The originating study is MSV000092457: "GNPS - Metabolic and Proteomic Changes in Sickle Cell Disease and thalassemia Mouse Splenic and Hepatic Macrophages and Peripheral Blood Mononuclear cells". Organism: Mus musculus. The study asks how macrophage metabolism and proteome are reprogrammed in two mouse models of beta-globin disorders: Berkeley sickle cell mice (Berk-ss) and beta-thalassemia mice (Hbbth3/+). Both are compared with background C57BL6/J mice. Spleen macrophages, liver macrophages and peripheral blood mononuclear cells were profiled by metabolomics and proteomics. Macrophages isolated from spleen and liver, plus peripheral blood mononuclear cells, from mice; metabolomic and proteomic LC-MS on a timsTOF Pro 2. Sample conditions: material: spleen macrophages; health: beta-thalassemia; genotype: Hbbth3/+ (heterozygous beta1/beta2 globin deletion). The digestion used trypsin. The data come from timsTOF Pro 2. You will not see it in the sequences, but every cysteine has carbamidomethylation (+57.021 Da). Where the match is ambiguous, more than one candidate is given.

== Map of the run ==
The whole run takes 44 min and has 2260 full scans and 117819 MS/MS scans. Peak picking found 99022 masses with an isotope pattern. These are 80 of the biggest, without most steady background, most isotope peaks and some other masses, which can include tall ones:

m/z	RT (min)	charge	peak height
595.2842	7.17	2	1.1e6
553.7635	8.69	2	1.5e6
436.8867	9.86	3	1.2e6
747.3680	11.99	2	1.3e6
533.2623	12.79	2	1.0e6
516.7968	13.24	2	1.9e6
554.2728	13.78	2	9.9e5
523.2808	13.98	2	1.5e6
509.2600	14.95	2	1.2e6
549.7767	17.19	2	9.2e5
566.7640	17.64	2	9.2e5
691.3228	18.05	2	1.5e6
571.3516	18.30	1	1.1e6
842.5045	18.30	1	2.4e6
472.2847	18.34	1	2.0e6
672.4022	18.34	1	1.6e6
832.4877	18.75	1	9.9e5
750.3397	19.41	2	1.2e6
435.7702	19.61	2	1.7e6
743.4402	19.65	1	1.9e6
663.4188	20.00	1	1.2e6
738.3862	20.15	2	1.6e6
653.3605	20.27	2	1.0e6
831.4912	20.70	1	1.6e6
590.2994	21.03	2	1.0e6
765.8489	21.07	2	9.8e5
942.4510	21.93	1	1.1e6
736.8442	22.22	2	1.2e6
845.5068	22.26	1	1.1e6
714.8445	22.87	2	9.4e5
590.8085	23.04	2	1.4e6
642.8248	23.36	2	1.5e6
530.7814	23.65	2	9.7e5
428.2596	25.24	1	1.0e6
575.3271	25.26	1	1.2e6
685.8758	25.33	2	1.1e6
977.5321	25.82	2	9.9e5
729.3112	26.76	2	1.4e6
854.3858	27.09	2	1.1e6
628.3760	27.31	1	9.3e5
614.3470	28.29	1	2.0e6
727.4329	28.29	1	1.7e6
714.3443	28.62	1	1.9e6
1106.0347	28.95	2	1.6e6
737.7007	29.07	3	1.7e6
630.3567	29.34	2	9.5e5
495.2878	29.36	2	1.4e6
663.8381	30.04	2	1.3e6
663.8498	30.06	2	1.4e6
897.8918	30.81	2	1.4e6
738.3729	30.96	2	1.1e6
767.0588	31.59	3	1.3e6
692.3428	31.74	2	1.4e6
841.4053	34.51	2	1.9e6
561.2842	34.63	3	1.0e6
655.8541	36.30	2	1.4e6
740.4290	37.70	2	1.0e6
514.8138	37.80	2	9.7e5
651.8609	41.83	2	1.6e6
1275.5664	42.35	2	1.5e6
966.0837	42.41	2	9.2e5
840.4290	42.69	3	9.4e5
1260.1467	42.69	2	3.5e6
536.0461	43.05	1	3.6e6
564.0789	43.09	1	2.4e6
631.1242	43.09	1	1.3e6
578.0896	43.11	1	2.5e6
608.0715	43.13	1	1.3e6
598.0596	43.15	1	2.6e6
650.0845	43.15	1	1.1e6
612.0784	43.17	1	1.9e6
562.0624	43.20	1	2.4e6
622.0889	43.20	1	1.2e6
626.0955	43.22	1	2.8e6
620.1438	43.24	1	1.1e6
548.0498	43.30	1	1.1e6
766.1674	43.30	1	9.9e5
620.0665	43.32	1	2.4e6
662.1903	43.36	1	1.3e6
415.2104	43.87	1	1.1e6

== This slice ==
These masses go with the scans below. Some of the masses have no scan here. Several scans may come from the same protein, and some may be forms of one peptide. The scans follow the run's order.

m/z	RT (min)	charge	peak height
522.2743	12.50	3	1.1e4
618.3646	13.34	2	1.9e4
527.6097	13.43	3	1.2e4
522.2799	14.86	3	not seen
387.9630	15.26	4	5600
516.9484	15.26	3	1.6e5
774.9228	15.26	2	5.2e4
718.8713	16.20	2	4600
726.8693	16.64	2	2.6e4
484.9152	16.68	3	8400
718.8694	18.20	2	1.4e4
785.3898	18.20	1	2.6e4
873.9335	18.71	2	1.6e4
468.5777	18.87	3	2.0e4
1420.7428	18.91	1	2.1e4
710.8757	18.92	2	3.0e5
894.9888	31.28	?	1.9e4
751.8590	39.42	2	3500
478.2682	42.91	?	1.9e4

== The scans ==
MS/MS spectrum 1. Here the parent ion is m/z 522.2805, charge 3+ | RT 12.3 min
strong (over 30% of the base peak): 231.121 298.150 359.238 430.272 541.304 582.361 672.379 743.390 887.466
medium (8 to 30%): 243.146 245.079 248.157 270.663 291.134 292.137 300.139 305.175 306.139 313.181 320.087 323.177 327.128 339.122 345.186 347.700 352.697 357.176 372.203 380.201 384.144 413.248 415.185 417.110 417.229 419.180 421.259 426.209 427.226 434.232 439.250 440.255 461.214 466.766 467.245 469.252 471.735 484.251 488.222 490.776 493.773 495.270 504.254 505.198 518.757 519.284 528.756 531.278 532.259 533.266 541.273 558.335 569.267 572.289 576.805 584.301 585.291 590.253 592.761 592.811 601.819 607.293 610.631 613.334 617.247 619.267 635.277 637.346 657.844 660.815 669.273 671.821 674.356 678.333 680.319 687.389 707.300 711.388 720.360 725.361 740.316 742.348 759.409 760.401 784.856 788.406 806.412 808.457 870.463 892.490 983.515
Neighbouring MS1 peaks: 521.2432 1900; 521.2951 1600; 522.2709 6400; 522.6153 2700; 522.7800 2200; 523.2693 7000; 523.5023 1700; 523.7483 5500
Identified fragments:
| m/z | ion |
|---|---|
| 430.27 | y4 |
| 359.24 | y3 |
| 887.47 | y9 |
| 541.30 | y5-NH3 |
| 672.38 | y6 |
| 558.34 | y5 |
| 504.25 | b9++ |
| 541.27 | int PW(ox)LGA |
| 983.52 | y10-NH3 |
| 788.41 | b7-H2O |
| 759.41 | y7 |
| 592.81 | y11-H2O++ |
| 427.23 | int NQAL |
| 601.82 | y11++ |
| 413.25 | y4-NH3 |
Match: KHPW(ox)LGASNQALAR
Conf.: 50%
Runners-up: KHP(ox)WLGASNQALAR, probability 10%
Source protein: Eosinophil peroxidase (Epx, P49290), if the peptide is right

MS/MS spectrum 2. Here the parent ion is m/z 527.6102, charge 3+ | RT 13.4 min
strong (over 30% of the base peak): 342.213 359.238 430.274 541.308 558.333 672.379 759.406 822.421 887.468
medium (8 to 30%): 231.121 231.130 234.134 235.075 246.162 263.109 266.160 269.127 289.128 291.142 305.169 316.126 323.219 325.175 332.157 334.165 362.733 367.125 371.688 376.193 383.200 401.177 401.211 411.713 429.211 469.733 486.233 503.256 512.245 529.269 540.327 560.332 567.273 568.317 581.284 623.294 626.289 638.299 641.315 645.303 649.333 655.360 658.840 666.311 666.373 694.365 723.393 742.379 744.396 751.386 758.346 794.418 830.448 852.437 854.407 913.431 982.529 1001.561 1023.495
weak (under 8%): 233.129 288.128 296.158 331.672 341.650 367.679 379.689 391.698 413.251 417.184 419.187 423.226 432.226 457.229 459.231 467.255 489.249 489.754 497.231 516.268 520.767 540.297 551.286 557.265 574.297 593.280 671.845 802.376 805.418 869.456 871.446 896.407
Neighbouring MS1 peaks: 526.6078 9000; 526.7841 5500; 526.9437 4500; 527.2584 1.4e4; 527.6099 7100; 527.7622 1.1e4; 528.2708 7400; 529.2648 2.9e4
Identified fragments:
| m/z | ion |
|---|---|
| 430.27 | y4 |
| 759.41 | y7 |
| 558.33 | y5 |
| 359.24 | y3 |
| 672.38 | y6 |
| 342.21 | y3-NH3 |
| 822.42 | b7 |
| 541.31 | y5-NH3 |
| 887.47 | y9 |
| 751.39 | b6 |
| 316.13 | int PW(diox) |
| 742.38 | y7-NH3 |
| 486.23 | int PW(diox)LG |
| 429.21 | int PW(diox)L |
| 1023.50 | b9 |
| 266.16 | b2 |
| 655.36 | y6-NH3 |
| 332.16 | int W(diox)L |
| 694.37 | b5 |
| 376.19 | b6++ |
| 830.45 | y8 |
| 581.28 | b4 |
| 371.69 | y7-NH3++ |
| 649.33 | y12-H2O++ |
| 512.25 | b9++ |
| 723.39 | a6 |
| 411.71 | b7++ |
| 401.18 | int ASNQ |
| 503.26 | b9-H2O++ |
| 982.53 | y10-H2O |
| 291.14 | b4++ |
| 567.27 | b10-H2O++ |
| 367.68 | b6-NH3++ |
| 557.27 | int PW(diox)LGA |
| 869.46 | y9-H2O |
| 413.25 | y4-NH3 |
Match: KHPW(diox)LGASNQALAR
Conf.: 70%
Source protein: Eosinophil peroxidase (Epx, P49290), if the peptide is right

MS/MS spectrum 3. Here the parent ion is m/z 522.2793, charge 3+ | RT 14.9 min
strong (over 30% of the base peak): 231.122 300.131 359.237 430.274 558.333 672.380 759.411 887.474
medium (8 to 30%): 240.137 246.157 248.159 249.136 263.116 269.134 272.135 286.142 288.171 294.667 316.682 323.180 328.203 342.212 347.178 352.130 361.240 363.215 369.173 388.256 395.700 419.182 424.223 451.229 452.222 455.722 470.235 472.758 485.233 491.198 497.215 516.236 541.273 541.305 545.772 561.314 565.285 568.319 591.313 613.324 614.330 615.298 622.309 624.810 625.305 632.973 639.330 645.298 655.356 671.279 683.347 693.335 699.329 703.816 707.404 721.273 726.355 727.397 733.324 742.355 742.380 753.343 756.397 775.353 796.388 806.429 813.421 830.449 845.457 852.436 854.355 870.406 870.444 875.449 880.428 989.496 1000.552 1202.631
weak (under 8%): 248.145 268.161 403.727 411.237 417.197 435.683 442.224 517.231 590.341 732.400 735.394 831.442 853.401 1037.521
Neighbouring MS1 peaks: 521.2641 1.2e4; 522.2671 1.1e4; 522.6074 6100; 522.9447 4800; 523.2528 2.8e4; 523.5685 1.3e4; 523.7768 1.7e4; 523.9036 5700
Identified fragments:
| m/z | ion |
|---|---|
| 430.27 | y4 |
| 359.24 | y3 |
| 759.41 | y7 |
| 558.33 | y5 |
| 672.38 | y6 |
| 887.47 | y9 |
| 870.44 | y9-NH3 |
| 565.29 | b4 |
| 1000.55 | y10 |
| 541.31 | y5-NH3 |
| 830.45 | y8 |
| 342.21 | y3-NH3 |
| 742.38 | y7-NH3 |
| 655.36 | y6-NH3 |
| 806.43 | b7 |
| 875.45 | b8-H2O |
| 813.42 | y8-NH3 |
| 1202.63 | y11 |
| 989.50 | b9-H2O |
| 363.22 | b3 |
| 249.14 | b2-NH3 |
| 246.16 | y2 |
| 735.39 | b6 |
| 403.73 | b7++ |
Match: KHPW(ox)LGASNQALAR
Conf.: 65%
Source protein: Eosinophil peroxidase (Epx, P49290), if the peptide is right

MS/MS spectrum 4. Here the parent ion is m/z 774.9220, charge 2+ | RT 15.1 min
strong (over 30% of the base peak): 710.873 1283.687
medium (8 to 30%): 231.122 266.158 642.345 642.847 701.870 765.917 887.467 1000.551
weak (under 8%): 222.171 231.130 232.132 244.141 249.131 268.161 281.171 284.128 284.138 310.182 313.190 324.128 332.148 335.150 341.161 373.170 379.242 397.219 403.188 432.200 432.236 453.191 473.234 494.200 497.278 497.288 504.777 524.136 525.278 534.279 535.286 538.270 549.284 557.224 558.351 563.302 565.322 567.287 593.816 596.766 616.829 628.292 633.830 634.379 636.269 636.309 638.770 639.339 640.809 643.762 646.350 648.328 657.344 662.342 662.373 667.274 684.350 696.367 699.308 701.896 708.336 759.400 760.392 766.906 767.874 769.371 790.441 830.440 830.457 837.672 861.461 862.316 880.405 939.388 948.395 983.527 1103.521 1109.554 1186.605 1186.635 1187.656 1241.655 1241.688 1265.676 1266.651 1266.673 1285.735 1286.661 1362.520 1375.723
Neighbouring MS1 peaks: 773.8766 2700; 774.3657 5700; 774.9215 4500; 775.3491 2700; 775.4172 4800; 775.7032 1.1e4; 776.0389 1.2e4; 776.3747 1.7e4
Identified fragments:
| m/z | ion |
|---|---|
| 1283.69 | y12 |
| 710.87 | y13++ |
| 1000.55 | y10 |
| 887.47 | y9 |
| 642.35 | y12++ |
| 266.16 | b2 |
| 701.87 | y13-H2O++ |
| 765.92 | p-H2O++ |
| 284.14 | int PW |
| 1186.64 | y11 |
| 249.13 | b2-NH3 |
| 662.37 | b5 |
| 397.22 | int PWL |
| 759.40 | y7 |
| 633.83 | y12-NH3++ |
| 634.38 | a5 |
| 549.28 | b4 |
| 525.28 | int PWLGA |
| 534.28 | int HPWL |
| 1286.66 | b12-NH3 |
| 830.44 | y8 |
| 1265.68 | y12-H2O |
| 1266.65 | y12-NH3 |
| 983.53 | y10-NH3 |
| 790.44 | b7 |
| 593.82 | y11++ |
Match: KHPWLGASNQALAR
Conf.: 99%
Source protein: Eosinophil peroxidase (Epx, P49290)

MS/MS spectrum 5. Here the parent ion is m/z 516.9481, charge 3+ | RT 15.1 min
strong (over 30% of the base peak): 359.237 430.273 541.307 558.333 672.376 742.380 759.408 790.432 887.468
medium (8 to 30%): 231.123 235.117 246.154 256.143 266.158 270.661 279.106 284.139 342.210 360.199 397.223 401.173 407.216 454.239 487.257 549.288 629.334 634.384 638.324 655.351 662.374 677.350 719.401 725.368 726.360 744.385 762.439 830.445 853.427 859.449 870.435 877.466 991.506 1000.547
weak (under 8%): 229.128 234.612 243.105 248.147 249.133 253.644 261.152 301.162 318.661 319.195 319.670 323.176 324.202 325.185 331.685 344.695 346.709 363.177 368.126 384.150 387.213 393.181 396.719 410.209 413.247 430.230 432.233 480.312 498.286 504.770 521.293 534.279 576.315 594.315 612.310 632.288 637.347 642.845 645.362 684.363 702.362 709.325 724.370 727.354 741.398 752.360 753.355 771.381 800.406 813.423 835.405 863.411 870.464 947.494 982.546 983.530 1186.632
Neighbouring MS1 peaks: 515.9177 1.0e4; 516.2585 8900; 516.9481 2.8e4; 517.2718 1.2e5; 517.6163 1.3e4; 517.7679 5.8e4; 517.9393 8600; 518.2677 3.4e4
Same neutral mass as scan 4, at another charge and at about the same time. Shared peaks include that scan's b4, b5, b7, y7, y8, y9, y10 and y11.
Identified fragments:
| m/z | ion |
|---|---|
| 430.27 | y4 |
| 359.24 | y3 |
| 558.33 | y5 |
| 759.41 | y7 |
| 887.47 | y9 |
| 672.38 | y6 |
| 790.43 | b7 |
| 541.31 | y5-NH3 |
| 742.38 | y7-NH3 |
| 284.14 | int PW |
| 662.37 | b5 |
| 719.40 | b6 |
| 266.16 | b2 |
| 549.29 | b4 |
| 256.14 | int PW-CO |
| 1000.55 | y10 |
| 870.44 | y9-NH3 |
| 877.47 | b8 |
| 830.45 | y8 |
| 246.15 | y2 |
| 397.22 | int PWL |
| 655.35 | y6-NH3 |
| 235.12 | int HP |
| 991.51 | b9 |
| 454.24 | int PWLG |
| 762.44 | a7 |
| 859.45 | b8-H2O |
| 487.26 | b9-H2O++ |
| 401.17 | int ASNQ |
| 407.22 | y8-NH3++ |
| 360.20 | b6++ |
| 342.21 | y3-NH3 |
| 413.25 | y4-NH3 |
| 645.36 | b5-NH3 |
| 982.55 | y10-H2O |
| 741.40 | y7-H2O |
| 249.13 | b2-NH3 |
| 612.31 | int PWLGAS |
| 983.53 | y10-NH3 |
| 534.28 | int HPWL |
| 323.18 | b5-NH3++ |
| 430.23 | b8-H2O++ |
| 813.42 | y8-NH3 |
| 248.15 | b2-H2O |
| 387.21 | b7-NH3++ |
| 229.13 | y2-NH3 |
| 331.69 | b5++ |
| 521.29 | a4 |
| 1186.63 | y11 |
| 702.36 | b6-NH3 |
Match: KHPWLGASNQALAR
Conf.: 99%
Source protein: Eosinophil peroxidase (Epx, P49290)

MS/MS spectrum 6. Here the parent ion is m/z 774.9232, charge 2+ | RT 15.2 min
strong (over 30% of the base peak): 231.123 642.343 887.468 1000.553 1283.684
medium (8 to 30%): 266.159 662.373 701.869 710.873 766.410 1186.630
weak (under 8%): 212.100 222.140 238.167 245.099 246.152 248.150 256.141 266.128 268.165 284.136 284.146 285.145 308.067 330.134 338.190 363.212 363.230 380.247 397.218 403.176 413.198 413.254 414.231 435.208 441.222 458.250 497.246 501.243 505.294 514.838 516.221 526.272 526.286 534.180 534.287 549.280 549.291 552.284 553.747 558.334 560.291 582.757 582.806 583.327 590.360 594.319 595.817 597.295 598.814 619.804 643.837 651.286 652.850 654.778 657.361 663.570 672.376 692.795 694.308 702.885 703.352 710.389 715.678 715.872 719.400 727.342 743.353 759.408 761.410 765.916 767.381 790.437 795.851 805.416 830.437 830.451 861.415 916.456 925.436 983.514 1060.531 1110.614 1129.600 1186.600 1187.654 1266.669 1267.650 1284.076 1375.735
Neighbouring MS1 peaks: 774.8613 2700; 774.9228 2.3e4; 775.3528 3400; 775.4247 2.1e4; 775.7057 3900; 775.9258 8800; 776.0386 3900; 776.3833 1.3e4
Same precursor as scan 4 and at about the same time. Recurring here: that scan's y7, y8, y9, y10, y11, y12, y12++ and y13++.
Identified fragments:
| m/z | ion |
|---|---|
| 1283.68 | y12 |
| 642.34 | y12++ |
| 887.47 | y9 |
| 1000.55 | y10 |
| 266.16 | b2 |
| 701.87 | y13-H2O++ |
| 1186.63 | y11 |
| 710.87 | y13++ |
| 662.37 | b5 |
| 766.41 | p-NH3++ |
| 759.41 | y7 |
| 284.14 | int PW |
| 1266.67 | y12-NH3 |
| 238.17 | a2 |
| 672.38 | y6 |
| 549.29 | b4 |
| 248.15 | b2-H2O |
| 719.40 | b6 |
| 558.33 | y5 |
| 790.44 | b7 |
| 560.29 | b10++ |
| 830.45 | y8 |
| 983.51 | y10-NH3 |
| 246.15 | y2 |
| 765.92 | p-H2O++ |
| 413.25 | y4-NH3 |
| 643.84 | b12-NH3++ |
| 363.21 | b3 |
Match: KHPWLGASNQALAR
Conf.: 99%
Source protein: Eosinophil peroxidase (Epx, P49290)

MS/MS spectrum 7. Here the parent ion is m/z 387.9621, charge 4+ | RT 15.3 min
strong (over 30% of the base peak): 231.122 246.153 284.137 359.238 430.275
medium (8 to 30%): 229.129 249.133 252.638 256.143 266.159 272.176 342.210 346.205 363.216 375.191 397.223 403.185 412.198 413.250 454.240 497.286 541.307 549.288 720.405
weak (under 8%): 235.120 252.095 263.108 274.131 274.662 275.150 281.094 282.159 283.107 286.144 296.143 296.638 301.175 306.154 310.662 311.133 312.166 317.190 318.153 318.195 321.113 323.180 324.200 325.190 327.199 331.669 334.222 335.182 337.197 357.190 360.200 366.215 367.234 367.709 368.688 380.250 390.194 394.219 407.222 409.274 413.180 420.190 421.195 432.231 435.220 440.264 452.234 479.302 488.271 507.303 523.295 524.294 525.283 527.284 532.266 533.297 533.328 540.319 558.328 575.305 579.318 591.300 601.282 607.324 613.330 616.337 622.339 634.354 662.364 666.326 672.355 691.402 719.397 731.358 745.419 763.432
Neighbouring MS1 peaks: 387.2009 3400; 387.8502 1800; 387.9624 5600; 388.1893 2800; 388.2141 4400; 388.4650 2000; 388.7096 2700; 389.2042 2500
Same neutral mass as scan 5, in a different charge state and at about the same time. The peaks in common include that scan's b4, b5, b6, b6++, y2, y3, y4 and y5.
Identified fragments:
| m/z | ion |
|---|---|
| 359.24 | y3 |
| 430.28 | y4 |
| 246.15 | y2 |
| 266.16 | b2 |
| 397.22 | int PWL |
| 249.13 | b2-NH3 |
| 541.31 | y5-NH3 |
| 342.21 | y3-NH3 |
| 549.29 | b4 |
| 363.22 | b3 |
| 454.24 | int PWLG |
| 229.13 | y2-NH3 |
| 413.25 | y4-NH3 |
| 357.19 | int WLG |
| 532.27 | b4-NH3 |
| 719.40 | b6 |
| 275.15 | b4++ |
| 662.36 | b5 |
| 421.20 | int HPW |
| 360.20 | b6++ |
| 323.18 | b5-NH3++ |
| 691.40 | a6 |
| 558.33 | y5 |
Match: KHPWLGASNQALAR
Conf.: 99%
Source protein: Eosinophil peroxidase (Epx, P49290)

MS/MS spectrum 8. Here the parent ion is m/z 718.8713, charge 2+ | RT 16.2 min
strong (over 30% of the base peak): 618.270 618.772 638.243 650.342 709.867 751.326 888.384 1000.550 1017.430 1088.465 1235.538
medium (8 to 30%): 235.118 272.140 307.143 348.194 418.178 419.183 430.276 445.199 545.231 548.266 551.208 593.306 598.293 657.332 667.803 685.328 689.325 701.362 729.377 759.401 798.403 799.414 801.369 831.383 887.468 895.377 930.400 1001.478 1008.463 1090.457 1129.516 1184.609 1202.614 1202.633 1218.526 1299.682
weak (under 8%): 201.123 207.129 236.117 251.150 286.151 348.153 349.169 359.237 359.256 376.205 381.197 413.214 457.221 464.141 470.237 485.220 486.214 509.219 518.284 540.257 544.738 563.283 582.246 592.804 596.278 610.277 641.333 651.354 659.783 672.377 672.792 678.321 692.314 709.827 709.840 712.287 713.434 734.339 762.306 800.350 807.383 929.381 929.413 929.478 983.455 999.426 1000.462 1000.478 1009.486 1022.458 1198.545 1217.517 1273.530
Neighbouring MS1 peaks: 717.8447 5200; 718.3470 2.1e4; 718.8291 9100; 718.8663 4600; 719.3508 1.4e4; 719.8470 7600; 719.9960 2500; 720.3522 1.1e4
Compared with scan 5, this peptide measures about 112.09 Da lighter. Shared peaks include that scan's y3, y4, y6, y7, y9 and y10.
Identified fragments:
| m/z | ion |
|---|---|
| 709.87 | p-H2O++ |
| 650.34 | y12++ |
| 1000.55 | y10 |
| 887.47 | y9 |
| 1202.63 | y11 |
| 593.31 | y11-NH3++ |
| 419.18 | b3-H2O |
| 235.12 | b2 |
| 1299.68 | y12 |
| 759.40 | y7 |
| 1184.61 | y11-H2O |
| 430.28 | y4 |
| 413.21 | int PW(ox)L |
| 470.24 | int PW(ox)LG |
| 359.24 | y3 |
| 672.38 | y6 |
| 641.33 | y12-H2O++ |
Match: HPW(ox)LGASNQALAR
Conf.: 90%
Source protein: Eosinophil peroxidase (Epx, P49290)

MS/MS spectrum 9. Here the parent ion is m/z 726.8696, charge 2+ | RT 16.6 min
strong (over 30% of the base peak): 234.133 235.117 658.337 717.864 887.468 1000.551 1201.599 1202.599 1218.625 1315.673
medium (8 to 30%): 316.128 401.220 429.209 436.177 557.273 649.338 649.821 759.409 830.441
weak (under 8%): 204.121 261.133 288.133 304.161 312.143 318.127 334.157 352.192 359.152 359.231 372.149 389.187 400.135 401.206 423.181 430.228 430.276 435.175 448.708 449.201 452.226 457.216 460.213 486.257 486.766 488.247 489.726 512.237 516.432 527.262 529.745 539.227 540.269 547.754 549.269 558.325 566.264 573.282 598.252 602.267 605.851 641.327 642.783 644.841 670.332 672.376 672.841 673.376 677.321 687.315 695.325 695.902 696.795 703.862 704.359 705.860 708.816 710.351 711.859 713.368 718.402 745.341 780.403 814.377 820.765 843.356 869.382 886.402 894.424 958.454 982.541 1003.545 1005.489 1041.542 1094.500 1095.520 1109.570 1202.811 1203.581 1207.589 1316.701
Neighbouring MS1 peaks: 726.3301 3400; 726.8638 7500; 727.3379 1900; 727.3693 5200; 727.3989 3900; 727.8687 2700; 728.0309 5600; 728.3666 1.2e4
Compared with scan 8, this peptide measures about 16.00 Da heavier. The peaks in common include that scan's b2, y4, y6, y7, y9 and y10. Moved by the same mass, divided by the ion's charge: scan 8's y11 to 1218.63, y12 to 1315.67, y12++ to 658.34.
Identified fragments:
| m/z | ion |
|---|---|
| 717.86 | p-H2O++ |
| 658.34 | y12++ |
| 1202.60 | y11-NH3 isotope |
| 887.47 | y9 |
| 1201.60 | y11-NH3 |
| 235.12 | b2 |
| 1315.67 | y12 |
| 1000.55 | y10 |
| 1218.63 | y11 |
| 759.41 | y7 |
| 316.13 | int PW(diox) |
| 649.82 | y12-NH3++ |
| 830.44 | y8 |
| 649.34 | y12-H2O++ |
| 557.27 | int PW(diox)LGA |
| 430.28 | y4 |
| 288.13 | int PW(diox)-CO |
| 435.18 | b3-H2O |
| 1094.50 | b10 |
| 566.26 | b4 |
| 547.75 | b10++ |
| 1207.59 | b11 |
| 512.24 | b9++ |
| 672.38 | y6 |
| 982.54 | y10-H2O |
Match: HPW(diox)LGASNQALAR
Conf.: 90%
Source protein: Eosinophil peroxidase (Epx, P49290)

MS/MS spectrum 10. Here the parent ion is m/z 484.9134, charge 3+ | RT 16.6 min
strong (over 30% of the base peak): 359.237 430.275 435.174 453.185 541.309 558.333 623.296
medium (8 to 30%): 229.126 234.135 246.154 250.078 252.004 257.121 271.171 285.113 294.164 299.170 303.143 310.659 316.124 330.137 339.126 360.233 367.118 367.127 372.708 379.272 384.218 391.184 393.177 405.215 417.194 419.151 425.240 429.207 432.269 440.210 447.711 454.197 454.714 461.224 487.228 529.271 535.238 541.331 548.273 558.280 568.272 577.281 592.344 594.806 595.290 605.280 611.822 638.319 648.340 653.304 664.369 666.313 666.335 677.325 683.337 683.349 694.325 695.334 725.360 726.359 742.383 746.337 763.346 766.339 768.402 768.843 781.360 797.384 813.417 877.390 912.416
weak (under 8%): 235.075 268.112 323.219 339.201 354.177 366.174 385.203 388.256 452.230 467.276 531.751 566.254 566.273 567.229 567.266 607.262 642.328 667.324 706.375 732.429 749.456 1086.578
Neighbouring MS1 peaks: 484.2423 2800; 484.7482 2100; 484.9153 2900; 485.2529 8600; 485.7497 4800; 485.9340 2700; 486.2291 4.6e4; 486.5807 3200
Compared with scan 7, this peptide measures about 96.10 Da lighter. Recurring here: that scan's y2, y3, y4 and y5. Shifted by that mass: that scan's b4 to 453.19 (b3 here), b5 to 566.27 (b4 here), b6 to 623.30 (b5 here).
Identified fragments:
| m/z | ion |
|---|---|
| 430.28 | y4 |
| 623.30 | b5 |
| 359.24 | y3 |
| 558.33 | y5 |
| 435.17 | b3-H2O |
| 541.31 | y5-NH3 |
| 453.19 | b3 |
| 666.34 | a6 |
| 605.28 | b5-H2O |
| 595.29 | b11-H2O++ |
| 763.35 | b7-H2O |
| 229.13 | y2-NH3 |
| 742.38 | y7-NH3 |
| 877.39 | b8-H2O |
| 303.14 | b5-H2O++ |
| 781.36 | b7 |
| 391.18 | b7++ |
| 813.42 | y8-NH3 |
| 246.15 | y2 |
| 694.33 | b6 |
| 330.14 | int SNQ |
| 566.27 | b4 |
Match: HPW(diox)LGASNQALAR
Conf.: 85%
Source protein: Eosinophil peroxidase (Epx, P49290)

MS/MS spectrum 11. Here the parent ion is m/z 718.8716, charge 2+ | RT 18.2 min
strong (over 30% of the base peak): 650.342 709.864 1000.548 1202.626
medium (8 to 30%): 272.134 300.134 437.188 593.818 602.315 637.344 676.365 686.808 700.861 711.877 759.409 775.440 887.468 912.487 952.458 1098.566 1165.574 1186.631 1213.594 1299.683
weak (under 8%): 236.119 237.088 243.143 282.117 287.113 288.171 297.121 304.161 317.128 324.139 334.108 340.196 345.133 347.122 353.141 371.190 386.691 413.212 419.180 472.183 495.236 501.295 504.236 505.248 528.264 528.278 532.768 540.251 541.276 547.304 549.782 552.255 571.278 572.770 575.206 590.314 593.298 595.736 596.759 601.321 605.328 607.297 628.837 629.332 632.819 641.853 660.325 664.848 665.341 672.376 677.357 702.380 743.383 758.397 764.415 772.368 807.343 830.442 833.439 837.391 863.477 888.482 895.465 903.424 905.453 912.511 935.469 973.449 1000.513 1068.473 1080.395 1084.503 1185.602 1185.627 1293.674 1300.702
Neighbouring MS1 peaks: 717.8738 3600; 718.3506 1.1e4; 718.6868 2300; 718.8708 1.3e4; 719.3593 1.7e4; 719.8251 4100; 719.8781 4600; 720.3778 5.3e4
Same precursor as scan 8, but 2 min later. The peaks in common include that scan's y6, y7, y9, y10, y11, y12 and y12++.
Identified fragments:
| m/z | ion |
|---|---|
| 709.86 | p-H2O++ |
| 1000.55 | y10 |
| 1202.63 | y11 |
| 650.34 | y12++ |
| 887.47 | y9 |
| 759.41 | y7 |
| 1299.68 | y12 |
| 437.19 | b3 |
| 419.18 | b3-H2O |
| 593.30 | y11-NH3++ |
| 504.24 | b9++ |
| 1185.60 | y11-NH3 |
| 830.44 | y8 |
| 607.30 | b5 |
| 672.38 | y6 |
| 660.33 | b6-H2O |
| 541.28 | int PW(ox)LGA |
| 495.24 | b9-H2O++ |
Match: HPW(ox)LGASNQALAR
Conf.: 65%
Runners-up: HP(ox)WLGASNQALAR, probability 10%
Source protein: Eosinophil peroxidase (Epx, P49290), if the peptide is right

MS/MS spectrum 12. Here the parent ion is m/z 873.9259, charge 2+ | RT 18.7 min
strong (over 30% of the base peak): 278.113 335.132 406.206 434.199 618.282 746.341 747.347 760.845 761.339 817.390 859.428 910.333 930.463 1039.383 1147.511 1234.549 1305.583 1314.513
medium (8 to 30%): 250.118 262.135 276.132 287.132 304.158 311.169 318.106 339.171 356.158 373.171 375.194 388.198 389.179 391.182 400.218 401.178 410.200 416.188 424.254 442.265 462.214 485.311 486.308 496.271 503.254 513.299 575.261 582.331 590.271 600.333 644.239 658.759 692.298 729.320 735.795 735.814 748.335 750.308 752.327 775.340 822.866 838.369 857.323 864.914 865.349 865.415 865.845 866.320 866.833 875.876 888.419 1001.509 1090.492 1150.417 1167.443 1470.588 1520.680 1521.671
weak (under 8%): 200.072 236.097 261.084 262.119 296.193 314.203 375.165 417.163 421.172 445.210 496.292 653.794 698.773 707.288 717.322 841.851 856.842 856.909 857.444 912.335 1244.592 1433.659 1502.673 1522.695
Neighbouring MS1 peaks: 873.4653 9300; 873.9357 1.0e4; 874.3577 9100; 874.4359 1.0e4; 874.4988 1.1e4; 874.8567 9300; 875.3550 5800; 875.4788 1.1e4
Identified fragments:
| m/z | ion |
|---|---|
| 1147.51 | y10 |
| 1234.55 | y11 |
| 859.43 | y7 |
| 1305.58 | y12 |
| 746.34 | y6 |
| 618.28 | y5 |
| 760.85 | y14++ |
| 930.46 | y8 |
| 817.39 | b8 |
| 503.25 | y4 |
| 400.22 | int LSQA |
| 375.19 | y3 |
| 513.30 | b5 |
| 888.42 | b9 |
| 582.33 | b6-H2O |
| 1090.49 | y9 |
| 865.42 | p-NH3++ |
| 424.25 | b4-H2O |
| 442.27 | b4 |
| 496.27 | b5-NH3 |
| 729.32 | y6-NH3 |
| 600.33 | b6 |
| 287.13 | y2-NH3 |
| 304.16 | y2 |
| 864.91 | p-H2O++ |
| 1521.67 | y14 isotope |
| 752.33 | y14-NH3++ |
| 1520.68 | y14 |
| 1001.51 | b10 |
| 314.20 | b3 |
| 1244.59 | b12 |
| 717.32 | y13++ |
| 1433.66 | y13 |
| 1502.67 | y14-H2O |
| 296.19 | b3-H2O |
Match: LLSQASGCALQDQAER
Conf.: 99%
Source protein: Eosinophil peroxidase (Epx, P49290)
Another precursor seems to contribute: YNGVFQECCQAEDK (2+, m/z 874.35): b2 278.11, b3 335.13, y3 391.18, y6 750.31, b7 838.37, y7 910.33, y8 1039.38, y9 1167.44, y10 1314.51, y12 1470.59

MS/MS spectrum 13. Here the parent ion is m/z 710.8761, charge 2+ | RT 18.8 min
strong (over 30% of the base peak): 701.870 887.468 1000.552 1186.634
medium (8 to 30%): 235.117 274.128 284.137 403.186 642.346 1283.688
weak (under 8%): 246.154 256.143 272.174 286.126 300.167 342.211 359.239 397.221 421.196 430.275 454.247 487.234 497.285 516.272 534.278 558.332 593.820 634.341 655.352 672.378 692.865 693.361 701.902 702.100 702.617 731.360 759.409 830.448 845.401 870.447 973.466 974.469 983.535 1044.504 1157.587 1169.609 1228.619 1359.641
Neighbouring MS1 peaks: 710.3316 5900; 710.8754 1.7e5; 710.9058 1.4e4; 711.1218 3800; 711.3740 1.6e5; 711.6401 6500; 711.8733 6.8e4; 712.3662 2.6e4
Against scan 8, this peptide measures about 15.99 Da lighter. Recurring here: that scan's b2, y3, y4, y6, y7, y9 and y10. Shifted by that mass, divided by the ion's charge: scan 8's y11 to 1186.63, y12 to 1283.69, y12++ to 642.35.
Identified fragments:
| m/z | ion |
|---|---|
| 701.87 | p-H2O++ |
| 1000.55 | y10 |
| 887.47 | y9 |
| 1186.63 | y11 |
| 235.12 | b2 |
| 403.19 | b3-H2O |
| 642.35 | y12++ |
| 1283.69 | y12 |
| 284.14 | int PW |
| 759.41 | y7 |
| 256.14 | int PW-CO |
| 830.45 | y8 |
| 421.20 | b3 |
| 397.22 | int PWL |
| 534.28 | b4 |
| 672.38 | y6 |
| 1169.61 | y11-NH3 |
| 983.54 | y10-NH3 |
| 430.28 | y4 |
| 558.33 | y5 |
| 870.45 | y9-NH3 |
| 1157.59 | b11-H2O |
| 516.27 | b4-H2O |
| 359.24 | y3 |
| 487.23 | b9-H2O++ |
| 1044.50 | b10-H2O |
| 1228.62 | b12-H2O |
| 454.25 | int PWLG |
| 655.35 | y6-NH3 |
| 246.15 | y2 |
| 342.21 | y3-NH3 |
| 593.82 | y11++ |
| 845.40 | b8-H2O |
| 731.36 | b7-H2O |
| 973.47 | b9-H2O |
Match: HPWLGASNQALAR
Conf.: 99%
Source protein: Eosinophil peroxidase (Epx, P49290)

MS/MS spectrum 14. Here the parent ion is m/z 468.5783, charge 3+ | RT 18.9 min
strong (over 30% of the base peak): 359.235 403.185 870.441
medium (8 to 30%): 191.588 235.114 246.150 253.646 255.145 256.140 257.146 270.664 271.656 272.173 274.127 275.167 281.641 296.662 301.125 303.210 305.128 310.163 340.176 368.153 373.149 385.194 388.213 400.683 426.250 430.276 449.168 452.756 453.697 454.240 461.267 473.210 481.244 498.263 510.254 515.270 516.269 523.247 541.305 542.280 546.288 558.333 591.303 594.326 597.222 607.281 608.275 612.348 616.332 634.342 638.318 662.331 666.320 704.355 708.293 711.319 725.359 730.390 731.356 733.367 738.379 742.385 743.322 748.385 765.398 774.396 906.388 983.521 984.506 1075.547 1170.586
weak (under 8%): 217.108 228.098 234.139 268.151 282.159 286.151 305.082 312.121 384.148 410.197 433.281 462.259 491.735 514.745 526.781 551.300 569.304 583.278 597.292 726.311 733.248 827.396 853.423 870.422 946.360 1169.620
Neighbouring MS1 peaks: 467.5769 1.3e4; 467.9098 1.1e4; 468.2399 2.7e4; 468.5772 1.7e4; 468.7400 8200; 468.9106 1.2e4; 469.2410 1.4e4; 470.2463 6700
Against scan 13, this peptide measures about 17.02 Da lighter. Shared peaks include that scan's b2, y3, y4 and y5. Shifted by that mass: that scan's y7 to 742.39, y9 to 870.44, y10 to 983.52, y11 to 1169.62.
Identified fragments:
| m/z | ion |
|---|---|
| 359.24 | y3 |
| 870.44 | y9 |
| 403.19 | b3-H2O |
| 541.31 | y5-NH3 |
| 430.28 | y4 |
| 516.27 | b4-H2O |
| 591.30 | b5 |
| 742.39 | y7 |
| 983.52 | y10 |
| 662.33 | b6 |
| 725.36 | y7-NH3 |
| 235.11 | b2 |
| 454.24 | int PWLG |
| 638.32 | y6-NH3 |
| 634.34 | a6 |
| 523.25 | b10++ |
| 731.36 | b7-H2O |
| 558.33 | y5 |
| 853.42 | y9-NH3 |
| 384.15 | int ASN(-nh3)Q |
| 1169.62 | y11 |
| 217.11 | b2-H2O |
Match: HPWLGASN(-nh3)QALAR
Conf.: 70%
Runners-up: HPWLGASNQ(-nh3)ALAR, probability 5%
Source protein: Eosinophil peroxidase (Epx, P49290), if the peptide is right

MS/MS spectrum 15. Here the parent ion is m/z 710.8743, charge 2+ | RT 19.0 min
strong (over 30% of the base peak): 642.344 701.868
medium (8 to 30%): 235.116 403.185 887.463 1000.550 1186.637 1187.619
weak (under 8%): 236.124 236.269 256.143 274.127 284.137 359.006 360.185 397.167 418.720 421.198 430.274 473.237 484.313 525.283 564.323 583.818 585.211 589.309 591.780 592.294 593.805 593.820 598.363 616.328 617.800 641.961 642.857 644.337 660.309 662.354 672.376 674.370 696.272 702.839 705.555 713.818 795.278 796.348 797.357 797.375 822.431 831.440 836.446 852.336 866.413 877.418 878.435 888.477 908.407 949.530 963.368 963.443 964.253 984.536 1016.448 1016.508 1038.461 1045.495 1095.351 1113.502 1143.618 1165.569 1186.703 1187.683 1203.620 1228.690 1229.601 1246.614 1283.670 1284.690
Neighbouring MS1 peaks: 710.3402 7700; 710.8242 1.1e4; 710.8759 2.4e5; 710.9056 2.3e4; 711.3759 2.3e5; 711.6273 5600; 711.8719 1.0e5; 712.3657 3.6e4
Same precursor as scan 13 and at about the same time. Recurring here: that scan's y4, y6, y9, y10, y11, y11++, y12 and y12++.
Identified fragments:
| m/z | ion |
|---|---|
| 701.87 | p-H2O++ |
| 642.34 | y12++ |
| 1186.64 | y11 |
| 887.46 | y9 |
| 403.19 | b3-H2O |
| 235.12 | b2 |
| 1000.55 | y10 |
| 421.20 | b3 |
| 1283.67 | y12 |
| 593.82 | y11++ |
| 644.34 | b6-H2O |
| 430.27 | y4 |
| 256.14 | int PW-CO |
| 1045.50 | b10-NH3 |
| 284.14 | int PW |
| 1229.60 | b12-NH3 |
| 525.28 | int PWLGA |
| 672.38 | y6 |
| 1246.61 | b12 |
Match: HPWLGASNQALAR
Conf.: 99%
Source protein: Eosinophil peroxidase (Epx, P49290)

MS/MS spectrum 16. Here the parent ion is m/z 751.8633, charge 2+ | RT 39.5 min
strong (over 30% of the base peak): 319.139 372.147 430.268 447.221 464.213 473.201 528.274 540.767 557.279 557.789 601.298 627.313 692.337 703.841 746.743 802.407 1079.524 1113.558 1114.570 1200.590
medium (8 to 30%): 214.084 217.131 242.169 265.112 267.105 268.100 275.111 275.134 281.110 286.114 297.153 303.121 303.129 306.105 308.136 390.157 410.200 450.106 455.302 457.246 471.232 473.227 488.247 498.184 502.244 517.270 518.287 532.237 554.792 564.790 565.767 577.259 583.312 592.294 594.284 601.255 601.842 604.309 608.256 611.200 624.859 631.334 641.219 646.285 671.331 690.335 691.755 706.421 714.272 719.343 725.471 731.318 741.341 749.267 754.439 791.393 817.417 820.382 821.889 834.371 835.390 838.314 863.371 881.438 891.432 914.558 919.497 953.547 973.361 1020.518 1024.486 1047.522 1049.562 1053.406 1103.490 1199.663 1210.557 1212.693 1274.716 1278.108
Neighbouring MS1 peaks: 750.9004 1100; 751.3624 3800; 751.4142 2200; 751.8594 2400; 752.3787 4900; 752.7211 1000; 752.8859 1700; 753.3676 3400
Identified fragments:
| m/z | ion |
|---|---|
| 557.28 | y9++ |
| 1114.57 | y9 isotope |
| 1113.56 | y9 |
| 1200.59 | y10 |
| 528.27 | y4 |
| 372.15 | b5-H2O |
| 627.31 | y11-H2O++ |
| 473.20 | int PM(ox)DL |
| 214.08 | b3-H2O |
| 749.27 | b8 |
| 303.13 | b4 |
| 390.16 | b5 |
| 754.44 | y6 |
| 457.25 | y3 |
| 275.13 | a4 |
Match: SGSASPM(ox)DLLAYFK
Conf.: 90%
Source protein: Eosinophil peroxidase (Epx, P49290)

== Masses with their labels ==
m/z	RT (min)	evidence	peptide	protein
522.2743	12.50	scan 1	KHPW(ox)LGASNQALAR (only a guess)	Epx, if the peptide is right
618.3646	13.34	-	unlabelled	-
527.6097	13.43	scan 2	KHPW(diox)LGASNQALAR (uncertain)	Epx, if the peptide is right
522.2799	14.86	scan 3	KHPW(ox)LGASNQALAR (uncertain)	Epx, if the peptide is right
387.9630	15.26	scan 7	KHPWLGASNQALAR	Epx
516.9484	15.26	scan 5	KHPWLGASNQALAR	Epx
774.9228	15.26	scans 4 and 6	KHPWLGASNQALAR	Epx
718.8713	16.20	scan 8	HPW(ox)LGASNQALAR	Epx
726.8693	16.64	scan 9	HPW(diox)LGASNQALAR	Epx
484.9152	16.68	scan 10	HPW(diox)LGASNQALAR	Epx
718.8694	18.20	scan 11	HPW(ox)LGASNQALAR (uncertain)	Epx, if the peptide is right
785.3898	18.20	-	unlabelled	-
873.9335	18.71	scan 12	LLSQASGCALQDQAER	Epx
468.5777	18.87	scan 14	HPWLGASN(-nh3)QALAR (uncertain)	Epx, if the peptide is right
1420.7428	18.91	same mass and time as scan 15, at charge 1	HPWLGASNQALAR	Epx
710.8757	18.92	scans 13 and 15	HPWLGASNQALAR	Epx
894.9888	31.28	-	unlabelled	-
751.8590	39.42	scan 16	SGSASPM(ox)DLLAYFK	Epx
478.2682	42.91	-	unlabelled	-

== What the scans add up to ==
- Scans 4, 5, 6, 7, 8, 9, 10, 12, 13, 15 and 16: 4 peptides of Eosinophil peroxidase (Epx, P49290). These scans cover residues 65-78, 126-141 and 157-170 of its 716 residues. Scans 1, 2, 3, 11 and 14 may belong here too.